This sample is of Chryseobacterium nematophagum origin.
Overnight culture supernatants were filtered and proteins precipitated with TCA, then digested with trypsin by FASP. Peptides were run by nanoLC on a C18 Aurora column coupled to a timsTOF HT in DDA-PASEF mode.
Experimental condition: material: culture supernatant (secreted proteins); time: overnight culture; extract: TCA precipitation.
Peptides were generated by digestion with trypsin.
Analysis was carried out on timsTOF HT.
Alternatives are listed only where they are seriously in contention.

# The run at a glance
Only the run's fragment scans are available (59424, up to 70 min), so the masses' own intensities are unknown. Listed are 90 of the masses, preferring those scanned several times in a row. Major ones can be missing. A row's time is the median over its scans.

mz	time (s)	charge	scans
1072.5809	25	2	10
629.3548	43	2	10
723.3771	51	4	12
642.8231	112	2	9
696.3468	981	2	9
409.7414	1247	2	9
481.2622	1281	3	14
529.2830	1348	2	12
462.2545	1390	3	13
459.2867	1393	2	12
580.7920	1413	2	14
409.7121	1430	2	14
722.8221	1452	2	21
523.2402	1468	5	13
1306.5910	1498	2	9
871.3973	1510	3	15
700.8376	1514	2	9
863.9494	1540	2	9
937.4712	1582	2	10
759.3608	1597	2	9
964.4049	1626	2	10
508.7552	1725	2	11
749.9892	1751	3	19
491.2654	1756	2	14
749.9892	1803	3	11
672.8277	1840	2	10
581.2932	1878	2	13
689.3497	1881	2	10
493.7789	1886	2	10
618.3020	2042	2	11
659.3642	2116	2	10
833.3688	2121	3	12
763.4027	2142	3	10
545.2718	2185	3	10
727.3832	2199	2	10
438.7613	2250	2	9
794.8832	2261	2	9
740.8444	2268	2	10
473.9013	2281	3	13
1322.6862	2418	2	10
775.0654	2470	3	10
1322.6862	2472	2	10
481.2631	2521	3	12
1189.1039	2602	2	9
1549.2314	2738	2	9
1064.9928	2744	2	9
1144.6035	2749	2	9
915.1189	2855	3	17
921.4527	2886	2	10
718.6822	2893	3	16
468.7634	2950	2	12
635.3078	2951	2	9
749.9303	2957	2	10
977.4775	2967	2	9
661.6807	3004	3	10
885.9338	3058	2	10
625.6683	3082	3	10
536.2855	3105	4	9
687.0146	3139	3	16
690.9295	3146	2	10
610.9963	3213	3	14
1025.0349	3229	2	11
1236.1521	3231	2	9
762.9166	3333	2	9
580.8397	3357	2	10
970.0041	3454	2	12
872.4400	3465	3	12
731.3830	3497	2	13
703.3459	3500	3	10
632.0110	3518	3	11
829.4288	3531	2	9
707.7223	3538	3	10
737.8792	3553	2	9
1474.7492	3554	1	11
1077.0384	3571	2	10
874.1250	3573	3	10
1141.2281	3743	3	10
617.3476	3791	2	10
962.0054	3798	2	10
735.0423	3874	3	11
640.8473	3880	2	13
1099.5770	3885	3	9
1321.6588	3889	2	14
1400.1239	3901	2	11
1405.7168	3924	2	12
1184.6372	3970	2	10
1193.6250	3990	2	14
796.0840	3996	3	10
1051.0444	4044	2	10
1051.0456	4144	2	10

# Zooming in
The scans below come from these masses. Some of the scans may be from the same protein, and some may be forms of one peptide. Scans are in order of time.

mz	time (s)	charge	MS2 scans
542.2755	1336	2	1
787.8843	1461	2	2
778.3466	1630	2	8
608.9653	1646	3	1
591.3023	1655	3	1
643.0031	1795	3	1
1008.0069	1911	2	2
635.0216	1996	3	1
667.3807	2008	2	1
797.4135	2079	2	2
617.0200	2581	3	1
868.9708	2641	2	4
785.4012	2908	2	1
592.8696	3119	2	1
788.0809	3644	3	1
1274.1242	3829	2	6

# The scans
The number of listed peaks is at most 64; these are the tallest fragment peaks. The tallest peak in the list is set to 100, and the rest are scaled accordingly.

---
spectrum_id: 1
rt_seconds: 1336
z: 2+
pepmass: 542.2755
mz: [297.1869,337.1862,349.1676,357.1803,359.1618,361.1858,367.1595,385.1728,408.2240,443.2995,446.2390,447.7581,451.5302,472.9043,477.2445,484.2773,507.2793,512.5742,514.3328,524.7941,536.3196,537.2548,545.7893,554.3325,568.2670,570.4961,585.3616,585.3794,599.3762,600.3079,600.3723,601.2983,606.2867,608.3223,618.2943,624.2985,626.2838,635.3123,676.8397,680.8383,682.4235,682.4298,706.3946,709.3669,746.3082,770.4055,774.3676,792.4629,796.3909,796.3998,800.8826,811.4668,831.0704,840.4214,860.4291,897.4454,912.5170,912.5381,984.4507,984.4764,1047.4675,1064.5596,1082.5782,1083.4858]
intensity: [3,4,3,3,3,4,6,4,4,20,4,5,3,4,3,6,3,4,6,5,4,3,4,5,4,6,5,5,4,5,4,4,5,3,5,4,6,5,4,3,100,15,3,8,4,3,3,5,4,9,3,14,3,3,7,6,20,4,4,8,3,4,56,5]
Top candidate: VSTSTGAFASR (fairly confident)
Peaks accounted for:
- 984.4764: y10
- 709.3669: y7
- 897.4454: y9
- 796.3909: y8
- 608.3223: y6
- 357.1803: b4-H2O

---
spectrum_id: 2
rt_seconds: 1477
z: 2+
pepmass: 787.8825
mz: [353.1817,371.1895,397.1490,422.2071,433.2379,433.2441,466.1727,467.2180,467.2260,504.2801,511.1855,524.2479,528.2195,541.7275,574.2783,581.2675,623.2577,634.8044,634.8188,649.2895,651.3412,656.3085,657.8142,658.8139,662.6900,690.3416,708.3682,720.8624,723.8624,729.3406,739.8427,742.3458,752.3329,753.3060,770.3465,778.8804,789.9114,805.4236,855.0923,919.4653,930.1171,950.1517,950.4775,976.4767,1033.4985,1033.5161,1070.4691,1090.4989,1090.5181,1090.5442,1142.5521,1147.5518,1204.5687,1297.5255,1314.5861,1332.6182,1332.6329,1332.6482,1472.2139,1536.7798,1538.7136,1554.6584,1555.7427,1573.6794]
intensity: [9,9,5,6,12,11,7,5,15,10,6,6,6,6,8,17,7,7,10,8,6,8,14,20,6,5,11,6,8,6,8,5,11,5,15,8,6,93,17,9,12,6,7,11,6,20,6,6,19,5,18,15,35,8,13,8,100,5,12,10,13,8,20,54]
Top candidate: EIQGGGGGNPGFATAGGK (confident)
Peaks accounted for:
- 1332.6329: y16
- 805.4236: y9
- 1204.5687: y15
- 1090.5181: y13
- 581.2675: b7-H2O
- 1147.5518: y14
- 770.3465: b9
- 467.2260: b5-H2O
- 657.8142: y16-H2O++
- 1314.5861: b15
- 433.2379: y5
- 976.4767: y11
- 708.3682: y8
- 752.3329: b9-H2O
- 504.2801: y6
- 919.4653: y10
- 353.1817: b3-H2O
- 371.1895: b3
- 778.8804: precursor-H2O++
- 574.2783: y14++
- 656.3085: b8
- 651.3412: y7
- 524.2479: b6-H2O
- 1033.4985: y12
- 753.3060: b9-NH3
- 742.3458: a9

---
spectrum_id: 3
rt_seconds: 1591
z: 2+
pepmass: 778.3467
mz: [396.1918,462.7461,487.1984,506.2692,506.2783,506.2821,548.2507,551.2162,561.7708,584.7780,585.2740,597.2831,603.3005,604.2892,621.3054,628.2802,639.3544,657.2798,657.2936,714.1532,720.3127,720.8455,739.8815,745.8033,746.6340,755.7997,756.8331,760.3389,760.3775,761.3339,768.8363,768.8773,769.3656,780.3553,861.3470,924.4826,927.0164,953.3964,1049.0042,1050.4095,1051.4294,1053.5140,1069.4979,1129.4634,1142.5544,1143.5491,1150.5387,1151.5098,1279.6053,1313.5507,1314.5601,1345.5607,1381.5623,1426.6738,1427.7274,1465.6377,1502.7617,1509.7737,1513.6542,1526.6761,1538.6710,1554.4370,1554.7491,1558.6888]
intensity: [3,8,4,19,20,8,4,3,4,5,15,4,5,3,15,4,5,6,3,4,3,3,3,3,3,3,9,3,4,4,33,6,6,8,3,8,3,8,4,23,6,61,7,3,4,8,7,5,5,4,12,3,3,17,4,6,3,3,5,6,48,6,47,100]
Top candidate: EIDEGEDEIHVDR (fairly confident)
Peaks accounted for:
- 1069.4979: y9
- 657.2798: y11++
- 639.3544: y5
- 487.1984: b4
- 1313.5507: y11
- 1381.5623: b12

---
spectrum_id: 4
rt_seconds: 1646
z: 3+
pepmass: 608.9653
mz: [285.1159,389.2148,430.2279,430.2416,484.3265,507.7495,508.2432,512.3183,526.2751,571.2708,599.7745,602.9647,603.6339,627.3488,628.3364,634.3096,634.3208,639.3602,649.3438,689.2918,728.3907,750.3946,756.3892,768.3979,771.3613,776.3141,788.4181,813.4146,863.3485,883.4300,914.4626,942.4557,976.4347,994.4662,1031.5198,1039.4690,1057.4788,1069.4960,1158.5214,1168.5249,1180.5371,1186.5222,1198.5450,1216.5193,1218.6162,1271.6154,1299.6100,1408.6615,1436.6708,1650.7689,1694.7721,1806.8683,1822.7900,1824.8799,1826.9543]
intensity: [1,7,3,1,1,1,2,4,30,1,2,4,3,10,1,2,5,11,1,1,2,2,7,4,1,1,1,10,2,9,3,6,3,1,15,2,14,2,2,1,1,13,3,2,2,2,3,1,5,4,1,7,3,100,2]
Compared with scan 3, this peptide measures about 269.20 Da heavier. Recurring here: scan 3's y5 and y9. Shifted by that mass: scan 3's b4 to 756.3892 (b6 here), b12 to 1650.7689 (b14 here).
Top candidate: IREIDEGEDEIHVDR (confident)
Peaks accounted for:
- 1824.8799: precursor
- 526.2751: y4
- 1057.4788: b9
- 1186.5222: b10
- 639.3602: y5
- 813.4146: b7
- 627.3488: b5
- 883.4300: y7
- 756.3892: b6
- 389.2148: y3
- 942.4557: b8
- 1436.6708: b12
- 768.3979: y6
- 602.9647: precursor-H2O+++
- 1650.7689: b14
- 512.3183: b4
- 1299.6100: b11
- 1198.5450: y10
- 914.4626: a8
- 1271.6154: a11
- 750.3946: y6-H2O
- 599.7745: y10++
- 1069.4960: y9
- 1039.4690: b9-H2O
- 484.3265: a4
- 994.4662: y8-H2O
- 1180.5371: y10-H2O
- 1168.5249: b10-H2O
- 1694.7721: y14-NH3
- 571.2708: y14+++

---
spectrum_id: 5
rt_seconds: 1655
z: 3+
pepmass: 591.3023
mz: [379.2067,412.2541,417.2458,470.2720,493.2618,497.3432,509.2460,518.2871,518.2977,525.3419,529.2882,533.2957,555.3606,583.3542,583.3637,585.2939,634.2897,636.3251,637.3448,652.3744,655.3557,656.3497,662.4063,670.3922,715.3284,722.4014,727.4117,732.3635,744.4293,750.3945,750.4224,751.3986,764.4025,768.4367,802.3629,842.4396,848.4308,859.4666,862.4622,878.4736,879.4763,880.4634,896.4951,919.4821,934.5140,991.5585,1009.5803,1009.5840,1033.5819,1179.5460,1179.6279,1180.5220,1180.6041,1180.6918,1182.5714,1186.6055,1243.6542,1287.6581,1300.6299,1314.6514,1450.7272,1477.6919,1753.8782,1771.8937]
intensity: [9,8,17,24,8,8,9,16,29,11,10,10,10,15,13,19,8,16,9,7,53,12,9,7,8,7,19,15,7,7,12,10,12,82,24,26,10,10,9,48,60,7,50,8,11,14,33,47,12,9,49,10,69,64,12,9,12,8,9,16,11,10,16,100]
Top candidate: RIEAISGDKSEEYFK (fairly confident)
Peaks accounted for:
- 1771.8937: precursor
- 842.4396: b8
- 802.3629: y6
- 470.2720: b4
- 727.4117: b7
- 585.2939: precursor-H2O+++
- 583.3542: b5
- 555.3606: a5
- 529.2882: b10++
- 1186.6055: b11
- 715.3284: y5
- 670.3922: b6
- 652.3744: b6-H2O
Likely co-fragmented peptide: GIIQIHTGNVK (2+), giving b4 412.2541, y4 417.2458, y5 518.2977, b5 525.3419, y6 655.3557, y7 768.4367, y8 896.4951, b9 934.5140, y9 1009.5803, b10 1033.5819

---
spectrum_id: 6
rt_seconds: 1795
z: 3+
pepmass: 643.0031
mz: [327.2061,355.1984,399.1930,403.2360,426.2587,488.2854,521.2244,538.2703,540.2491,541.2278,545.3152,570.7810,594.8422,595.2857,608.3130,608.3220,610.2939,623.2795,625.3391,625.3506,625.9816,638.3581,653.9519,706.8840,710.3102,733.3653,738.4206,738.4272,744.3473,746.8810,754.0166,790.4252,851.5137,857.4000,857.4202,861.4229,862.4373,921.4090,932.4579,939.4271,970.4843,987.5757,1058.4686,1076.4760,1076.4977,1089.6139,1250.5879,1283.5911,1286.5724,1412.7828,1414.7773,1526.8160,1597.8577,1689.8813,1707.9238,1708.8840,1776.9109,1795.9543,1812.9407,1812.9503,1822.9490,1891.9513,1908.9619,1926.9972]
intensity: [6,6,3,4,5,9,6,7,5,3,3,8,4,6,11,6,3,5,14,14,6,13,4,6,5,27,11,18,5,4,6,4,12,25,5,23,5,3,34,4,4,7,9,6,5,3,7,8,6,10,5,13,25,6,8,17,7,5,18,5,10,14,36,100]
Top candidate: NSQANHSVTHLLHEALR (confident)
Peaks accounted for:
- 1926.9972: precursor
- 1597.8577: y14
- 738.4272: y6
- 1708.8840: y15-NH3
- 625.3391: y5
- 638.3581: y11++
- 1526.8160: y13
- 851.5137: y7
- 608.3130: y5-NH3
- 1412.7828: y12
- 488.2854: y4
- 1058.4686: b10-H2O
- 1707.9238: y15-H2O
- 595.2857: b11++
- 1076.4760: b10
- 706.8840: y12++
- 1795.9543: y16-NH3
- 1812.9503: y16
- 426.2587: y7++
- 939.4271: b9
- 790.4252: y14-H2O++
- 594.8422: y10++
- 921.4090: b9-H2O
- 1089.6139: y9
- 545.3152: y9++

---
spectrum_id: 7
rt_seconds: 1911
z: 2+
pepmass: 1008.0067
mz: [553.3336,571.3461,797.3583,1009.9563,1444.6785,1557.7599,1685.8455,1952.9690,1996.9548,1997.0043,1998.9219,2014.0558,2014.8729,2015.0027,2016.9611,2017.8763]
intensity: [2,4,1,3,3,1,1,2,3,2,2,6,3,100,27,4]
Top candidate: SLEKLPAQHVDTGMGFER (tentative)
Peaks accounted for:
- 2015.0027: precursor
- 571.3461: b5
- 1444.6785: y13
- 553.3336: b5-H2O
- 797.3583: y7
- 1557.7599: y14
- 1685.8455: y15

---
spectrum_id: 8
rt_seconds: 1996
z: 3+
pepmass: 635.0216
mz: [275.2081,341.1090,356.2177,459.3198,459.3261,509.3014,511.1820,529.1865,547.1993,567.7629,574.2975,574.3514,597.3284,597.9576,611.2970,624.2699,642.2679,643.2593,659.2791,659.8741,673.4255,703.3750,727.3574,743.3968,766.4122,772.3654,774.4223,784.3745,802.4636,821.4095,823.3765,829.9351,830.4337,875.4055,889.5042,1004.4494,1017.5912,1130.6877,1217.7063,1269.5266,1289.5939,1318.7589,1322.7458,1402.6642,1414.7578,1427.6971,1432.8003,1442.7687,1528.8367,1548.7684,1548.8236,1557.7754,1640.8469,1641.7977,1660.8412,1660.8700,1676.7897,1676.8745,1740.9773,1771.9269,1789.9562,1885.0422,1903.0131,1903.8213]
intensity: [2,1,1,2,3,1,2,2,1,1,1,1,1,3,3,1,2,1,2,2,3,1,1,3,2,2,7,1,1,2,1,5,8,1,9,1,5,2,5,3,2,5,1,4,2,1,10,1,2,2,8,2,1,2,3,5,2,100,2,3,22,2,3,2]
Top candidate: LIEDNTSLKSEVDALKK (confident)
Peaks accounted for:
- 1676.8745: y15
- 1789.9562: y16
- 1432.8003: y13
- 889.5042: y8
- 830.4337: y15-NH3++
- 774.4223: y14++
- 1318.7589: y12
- 1217.7063: y11
- 829.9351: y15-H2O++
- 1017.5912: y9
- 459.3261: y4
- 673.4255: y6
- 1771.9269: y16-H2O
- 659.8741: y12++
- 1130.6877: y10
- 275.2081: y2
- 574.3514: y5
- 1427.6971: b13-NH3
- 802.4636: y7
- 509.3014: y9++
- 356.2177: b3

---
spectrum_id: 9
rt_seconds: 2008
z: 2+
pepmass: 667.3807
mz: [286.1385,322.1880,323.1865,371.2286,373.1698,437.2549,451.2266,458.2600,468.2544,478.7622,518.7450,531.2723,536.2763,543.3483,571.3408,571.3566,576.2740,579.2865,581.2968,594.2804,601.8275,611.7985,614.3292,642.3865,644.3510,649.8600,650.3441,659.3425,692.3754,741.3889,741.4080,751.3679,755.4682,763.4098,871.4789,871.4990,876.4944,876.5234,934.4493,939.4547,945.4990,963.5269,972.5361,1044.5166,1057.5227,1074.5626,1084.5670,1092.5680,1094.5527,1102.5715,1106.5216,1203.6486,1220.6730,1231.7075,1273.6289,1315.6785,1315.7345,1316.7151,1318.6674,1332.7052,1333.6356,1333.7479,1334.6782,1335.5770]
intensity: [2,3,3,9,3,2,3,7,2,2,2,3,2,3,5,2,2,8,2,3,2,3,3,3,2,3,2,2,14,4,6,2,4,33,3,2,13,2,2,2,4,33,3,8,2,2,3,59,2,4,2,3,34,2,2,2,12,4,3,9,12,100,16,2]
Top candidate: IKESIALQEFR (confident)
Peaks accounted for:
- 1333.7479: precursor
- 1092.5680: y9
- 1220.6730: y10
- 963.5269: y8
- 763.4098: y6
- 692.3754: y5
- 876.4944: y7
- 371.2286: b3
- 579.2865: y4
- 458.2600: b4
- 571.3408: b5
- 755.4682: b7
- 451.2266: y3
- 543.3483: a5
- 642.3865: b6
- 322.1880: y2
- 1203.6486: y10-NH3
- 601.8275: y10-H2O++
- 1074.5626: y9-H2O

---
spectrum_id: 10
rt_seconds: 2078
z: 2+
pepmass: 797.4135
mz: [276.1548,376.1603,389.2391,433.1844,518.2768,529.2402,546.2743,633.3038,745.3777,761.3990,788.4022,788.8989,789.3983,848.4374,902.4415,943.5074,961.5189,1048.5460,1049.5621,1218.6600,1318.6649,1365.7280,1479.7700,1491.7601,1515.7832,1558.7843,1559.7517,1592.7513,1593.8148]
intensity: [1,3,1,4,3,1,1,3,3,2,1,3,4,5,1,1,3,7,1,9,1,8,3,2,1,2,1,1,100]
Top candidate: NNFGLSLSKDEIEK (confident)
Peaks accounted for:
- 1593.8148: precursor
- 1218.6600: y11
- 1365.7280: y12
- 1048.5460: y9
- 848.4374: y7
- 789.3983: precursor-NH3++ isotope
- 433.1844: b4
- 1479.7700: y13
- 961.5189: b9
- 788.8989: precursor-NH3++
- 518.2768: y4
- 633.3038: b6
- 376.1603: b3
- 761.3990: y6
- 529.2402: b5-NH3
- 943.5074: b9-H2O
- 1318.6649: b12
- 389.2391: y3
- 276.1548: y2
- 546.2743: b5
- 788.4022: precursor-H2O++

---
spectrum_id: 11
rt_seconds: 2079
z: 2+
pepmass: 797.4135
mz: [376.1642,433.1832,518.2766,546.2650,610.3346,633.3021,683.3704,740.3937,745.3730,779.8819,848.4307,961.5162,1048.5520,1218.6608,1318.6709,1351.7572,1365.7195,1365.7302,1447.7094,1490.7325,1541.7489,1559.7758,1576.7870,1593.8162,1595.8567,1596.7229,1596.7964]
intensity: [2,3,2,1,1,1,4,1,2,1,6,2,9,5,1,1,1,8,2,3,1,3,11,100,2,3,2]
Same precursor as scan 10 and at about the same time. Shared peaks include that scan's b6, b9, b12, y4, y7, y9, y11 and y12.
Top candidate: NNFGLSLSKDEIEK (confident)
Peaks accounted for:
- 1593.8162: precursor
- 1048.5520: y9
- 1365.7302: y12
- 848.4307: y7
- 1218.6608: y11
- 683.3704: y12++
- 433.1832: b4
- 1447.7094: b13
- 961.5162: b9
- 518.2766: y4
- 376.1642: b3
- 1318.6709: b12
- 633.3021: b6
- 740.3937: y13++
- 546.2650: b5

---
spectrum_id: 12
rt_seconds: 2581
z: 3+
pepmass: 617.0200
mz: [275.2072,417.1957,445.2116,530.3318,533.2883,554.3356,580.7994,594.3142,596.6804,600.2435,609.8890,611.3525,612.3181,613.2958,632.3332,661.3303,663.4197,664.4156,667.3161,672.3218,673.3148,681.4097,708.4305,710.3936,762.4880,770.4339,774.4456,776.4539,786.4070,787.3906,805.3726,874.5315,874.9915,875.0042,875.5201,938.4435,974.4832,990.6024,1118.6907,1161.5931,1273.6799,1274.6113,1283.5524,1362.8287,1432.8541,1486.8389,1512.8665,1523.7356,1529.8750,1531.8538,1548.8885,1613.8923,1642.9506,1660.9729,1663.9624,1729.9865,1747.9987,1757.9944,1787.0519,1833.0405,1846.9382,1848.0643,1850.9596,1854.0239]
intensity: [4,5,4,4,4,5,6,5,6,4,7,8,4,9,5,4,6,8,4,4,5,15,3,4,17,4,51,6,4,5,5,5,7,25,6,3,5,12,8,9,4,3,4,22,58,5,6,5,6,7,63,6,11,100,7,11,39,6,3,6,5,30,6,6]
Top candidate: TSLDAGSVKDIVFQLKK (confident)
Peaks accounted for:
- 1660.9729: y15
- 1432.8541: y13
- 774.4456: y14++
- 1747.9987: y16
- 762.4880: y6
- 681.4097: y12++
- 990.6024: y8
- 1729.9865: y16-H2O
- 1642.9506: y15-H2O
- 1118.6907: y9
- 611.3525: precursor-NH3+++
- 1529.8750: y14-H2O
- 663.4197: y5
- 974.4832: b10
- 417.1957: b4
- 275.2072: y2
- 708.4305: y13-NH3++

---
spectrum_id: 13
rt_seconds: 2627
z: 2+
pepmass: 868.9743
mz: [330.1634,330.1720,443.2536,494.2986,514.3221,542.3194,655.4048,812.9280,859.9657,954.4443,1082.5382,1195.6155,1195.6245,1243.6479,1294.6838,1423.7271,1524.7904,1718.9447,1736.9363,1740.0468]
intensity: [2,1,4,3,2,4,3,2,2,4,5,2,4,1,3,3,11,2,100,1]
Top candidate: LVTEVIKSEEDSFLK (confident)
Peaks accounted for:
- 1736.9363: precursor
- 1524.7904: y13
- 1082.5382: y9
- 954.4443: y8
- 542.3194: b5
- 1195.6245: y10
- 443.2536: b4
- 494.2986: y4
- 1423.7271: y12
- 655.4048: b6
- 1294.6838: y11
- 514.3221: a5
- 859.9657: precursor-H2O++
- 1243.6479: b11

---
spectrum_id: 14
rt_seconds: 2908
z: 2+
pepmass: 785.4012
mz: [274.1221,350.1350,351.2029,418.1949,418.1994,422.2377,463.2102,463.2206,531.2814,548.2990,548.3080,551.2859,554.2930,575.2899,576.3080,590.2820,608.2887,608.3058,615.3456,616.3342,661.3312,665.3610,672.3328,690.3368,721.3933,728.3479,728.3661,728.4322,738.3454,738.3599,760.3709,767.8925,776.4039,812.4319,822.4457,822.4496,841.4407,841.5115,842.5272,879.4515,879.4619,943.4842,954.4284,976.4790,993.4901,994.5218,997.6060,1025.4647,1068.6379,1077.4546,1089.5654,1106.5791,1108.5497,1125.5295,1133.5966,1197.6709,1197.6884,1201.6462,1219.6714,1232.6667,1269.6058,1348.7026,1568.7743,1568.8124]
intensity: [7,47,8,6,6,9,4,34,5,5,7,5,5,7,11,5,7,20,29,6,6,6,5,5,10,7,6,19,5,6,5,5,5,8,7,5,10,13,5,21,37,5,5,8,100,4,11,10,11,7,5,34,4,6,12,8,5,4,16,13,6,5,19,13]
Top candidate: no peptide assigned
Seems to contain ions of: GYELINGTLGEAFGK (2+), giving b3 350.1350, y3 351.2029, y4 422.2377, b4 463.2206, y5 551.2859, y6 608.3058, y9 879.4619, y11 1106.5791, y12 1219.6714, y13 1348.7026

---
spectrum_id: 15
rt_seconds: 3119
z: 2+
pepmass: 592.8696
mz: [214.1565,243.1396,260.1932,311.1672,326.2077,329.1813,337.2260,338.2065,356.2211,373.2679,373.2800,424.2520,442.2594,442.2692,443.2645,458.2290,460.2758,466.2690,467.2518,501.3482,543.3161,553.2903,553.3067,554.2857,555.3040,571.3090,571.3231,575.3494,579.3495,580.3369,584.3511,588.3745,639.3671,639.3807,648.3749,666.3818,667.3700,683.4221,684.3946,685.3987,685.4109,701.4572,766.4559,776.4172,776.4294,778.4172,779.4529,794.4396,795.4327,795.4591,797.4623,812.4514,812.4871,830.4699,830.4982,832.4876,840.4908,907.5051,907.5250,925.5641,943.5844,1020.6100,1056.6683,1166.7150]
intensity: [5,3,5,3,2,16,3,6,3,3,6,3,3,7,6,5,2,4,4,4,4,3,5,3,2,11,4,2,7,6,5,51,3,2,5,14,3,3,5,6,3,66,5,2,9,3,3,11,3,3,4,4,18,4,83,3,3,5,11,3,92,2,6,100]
Top candidate: QIIELSQLLK (confident)
Peaks accounted for:
- 943.5844: y8
- 830.4982: y7
- 701.4572: y6
- 588.3745: y5
- 812.4871: y7-H2O
- 329.1813: int LSQ
- 666.3818: b6-H2O
- 794.4396: b7-H2O
- 907.5250: b8-H2O
- 579.3495: b5-H2O
- 442.2692: int LSQL
- 373.2800: y3
- 580.3369: b5-NH3
- 1056.6683: y9
- 338.2065: b3-NH3
- 214.1565: a2
- 458.2290: int ELSQ
- 260.1932: y2
- 684.3946: b6
- 584.3511: precursor-NH3++
- 467.2518: b4-NH3
- 812.4514: b7
- 466.2690: b4-H2O
- 667.3700: b6-NH3
- 795.4327: b7-NH3
- 356.2211: int IIE
- 925.5641: y8-H2O
- 337.2260: b3-H2O
- 1020.6100: b9-H2O

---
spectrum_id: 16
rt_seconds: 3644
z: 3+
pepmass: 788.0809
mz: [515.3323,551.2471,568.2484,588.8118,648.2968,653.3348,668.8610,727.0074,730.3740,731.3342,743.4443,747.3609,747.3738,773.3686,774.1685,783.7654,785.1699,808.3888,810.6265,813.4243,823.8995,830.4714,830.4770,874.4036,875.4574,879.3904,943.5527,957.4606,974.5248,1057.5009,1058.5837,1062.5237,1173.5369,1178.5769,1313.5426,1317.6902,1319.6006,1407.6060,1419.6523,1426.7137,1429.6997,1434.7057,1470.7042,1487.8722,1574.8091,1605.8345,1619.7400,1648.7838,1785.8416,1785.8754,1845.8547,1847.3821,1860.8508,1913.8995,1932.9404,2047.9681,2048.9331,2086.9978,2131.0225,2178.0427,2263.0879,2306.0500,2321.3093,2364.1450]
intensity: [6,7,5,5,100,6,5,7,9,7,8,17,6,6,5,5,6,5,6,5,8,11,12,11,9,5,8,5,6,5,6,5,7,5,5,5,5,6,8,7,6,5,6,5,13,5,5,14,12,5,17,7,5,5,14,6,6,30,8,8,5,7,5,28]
Top candidate: LAEDLKDNYEIDLSDLLNIR (fairly confident)
Peaks accounted for:
- 830.4714: y7
- 743.4443: y6
- 943.5527: y8
- 1419.6523: b12
- 1173.5369: b10-H2O
- 515.3323: y4
- 1058.5837: y9
- 1062.5237: b9

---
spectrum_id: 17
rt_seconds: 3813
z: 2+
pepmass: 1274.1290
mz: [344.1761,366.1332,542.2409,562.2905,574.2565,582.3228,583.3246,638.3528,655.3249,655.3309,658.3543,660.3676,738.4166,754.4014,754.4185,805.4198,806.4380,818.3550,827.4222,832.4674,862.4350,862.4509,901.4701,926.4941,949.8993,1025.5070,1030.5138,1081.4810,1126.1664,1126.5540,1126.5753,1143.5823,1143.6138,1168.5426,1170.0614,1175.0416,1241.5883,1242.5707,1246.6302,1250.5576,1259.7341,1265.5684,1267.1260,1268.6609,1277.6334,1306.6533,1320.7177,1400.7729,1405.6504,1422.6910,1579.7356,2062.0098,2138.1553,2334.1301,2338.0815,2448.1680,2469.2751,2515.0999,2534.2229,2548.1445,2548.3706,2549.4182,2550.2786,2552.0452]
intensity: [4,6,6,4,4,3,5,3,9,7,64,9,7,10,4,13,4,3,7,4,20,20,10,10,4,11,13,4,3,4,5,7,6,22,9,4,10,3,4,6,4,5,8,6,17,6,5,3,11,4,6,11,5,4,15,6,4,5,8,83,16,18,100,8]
Top candidate: VLPSEEVFELYDTYGFPGDLTR (confident)
Peaks accounted for:
- 658.3543: y6
- 862.4350: y8
- 805.4198: y7
- 1030.5138: b9
- 1025.5070: y9
- 1241.5883: y11
- 754.4014: b7
- 901.4701: b8
- 1143.5823: b10
- 655.3309: b6
- 2448.1680: y21
- 1306.6533: b11
- 1126.5540: y10

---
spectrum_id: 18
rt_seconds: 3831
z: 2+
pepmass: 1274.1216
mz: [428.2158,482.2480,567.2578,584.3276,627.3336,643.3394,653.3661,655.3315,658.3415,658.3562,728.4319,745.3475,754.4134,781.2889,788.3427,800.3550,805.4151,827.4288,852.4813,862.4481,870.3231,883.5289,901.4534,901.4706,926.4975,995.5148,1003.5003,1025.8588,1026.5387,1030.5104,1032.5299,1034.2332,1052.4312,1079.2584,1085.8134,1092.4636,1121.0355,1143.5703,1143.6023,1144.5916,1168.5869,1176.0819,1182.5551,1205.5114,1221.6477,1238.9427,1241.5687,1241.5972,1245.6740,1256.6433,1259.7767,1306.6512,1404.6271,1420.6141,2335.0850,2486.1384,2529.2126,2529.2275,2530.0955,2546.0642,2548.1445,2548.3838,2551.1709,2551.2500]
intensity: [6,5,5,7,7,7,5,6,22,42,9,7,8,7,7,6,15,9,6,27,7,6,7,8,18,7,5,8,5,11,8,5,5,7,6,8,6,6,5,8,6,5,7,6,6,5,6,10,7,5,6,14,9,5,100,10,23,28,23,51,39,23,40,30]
Same precursor as scan 17 and at about the same time. The peaks in common include scan 17's b8, b9, b10, b11, y6, y7, y8 and y11.
Top candidate: VLPSEEVFELYDTYGFPGDLTR (fairly confident)
Peaks accounted for:
- 2335.0850: y20
- 658.3562: y6
- 862.4481: y8
- 805.4151: y7
- 1306.6512: b11
- 1030.5104: b9
- 1404.6271: y12
- 901.4706: b8
- 627.3336: a6
- 1241.5687: y11
- 655.3315: b6
- 1143.6023: b10

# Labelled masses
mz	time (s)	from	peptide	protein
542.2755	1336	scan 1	VSTSTGAFASR	Class I SAM-dependent methyltransferase (A0A3M7LCP4)
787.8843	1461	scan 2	EIQGGGGGNPGFATAGGK	alaS
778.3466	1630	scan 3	EIDEGEDEIHVDR	Class I SAM-dependent methyltransferase (A0A3M7LCP4)
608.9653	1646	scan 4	IREIDEGEDEIHVDR	Class I SAM-dependent methyltransferase (A0A3M7LCP4)
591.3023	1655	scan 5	RIEAISGDKSEEYFK	alaS
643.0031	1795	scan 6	NSQANHSVTHLLHEALR	alaS
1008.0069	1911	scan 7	SLEKLPAQHVDTGMGFER (uncertain)	alaS, if the peptide is right
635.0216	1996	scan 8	LIEDNTSLKSEVDALKK	alaS
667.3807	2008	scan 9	IKESIALQEFR	alaS
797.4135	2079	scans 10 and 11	NNFGLSLSKDEIEK	Class I SAM-dependent methyltransferase (A0A3M7LCP4)
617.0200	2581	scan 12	TSLDAGSVKDIVFQLKK	alaS
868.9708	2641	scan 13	LVTEVIKSEEDSFLK	alaS
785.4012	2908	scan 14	unlabelled	-
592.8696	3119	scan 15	QIIELSQLLK	alaS
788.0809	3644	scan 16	LAEDLKDNYEIDLSDLLNIR	Class I SAM-dependent methyltransferase (A0A3M7LCP4)
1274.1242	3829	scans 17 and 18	VLPSEEVFELYDTYGFPGDLTR	alaS

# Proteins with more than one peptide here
- Scans 1, 3, 4, 10, 11 and 16: 5 peptides of Class I SAM-dependent methyltransferase (D1632_04635, A0A3M7LCP4). These scans cover residues 134-147, 256-270, 379-398 and 418-428 of its 533 residues.
- Scans 2, 5, 6, 8, 9, 12, 13, 15, 17 and 18: 9 peptides of Alanine--tRNA ligase (alaS, A0A3M7LAR5). These scans cover residues 360-374, 397-418, 559-575, 620-630, 694-708, 713-722, 733-749, 776-792 and 835-852 of its 867 residues. Scan 7 may belong here too.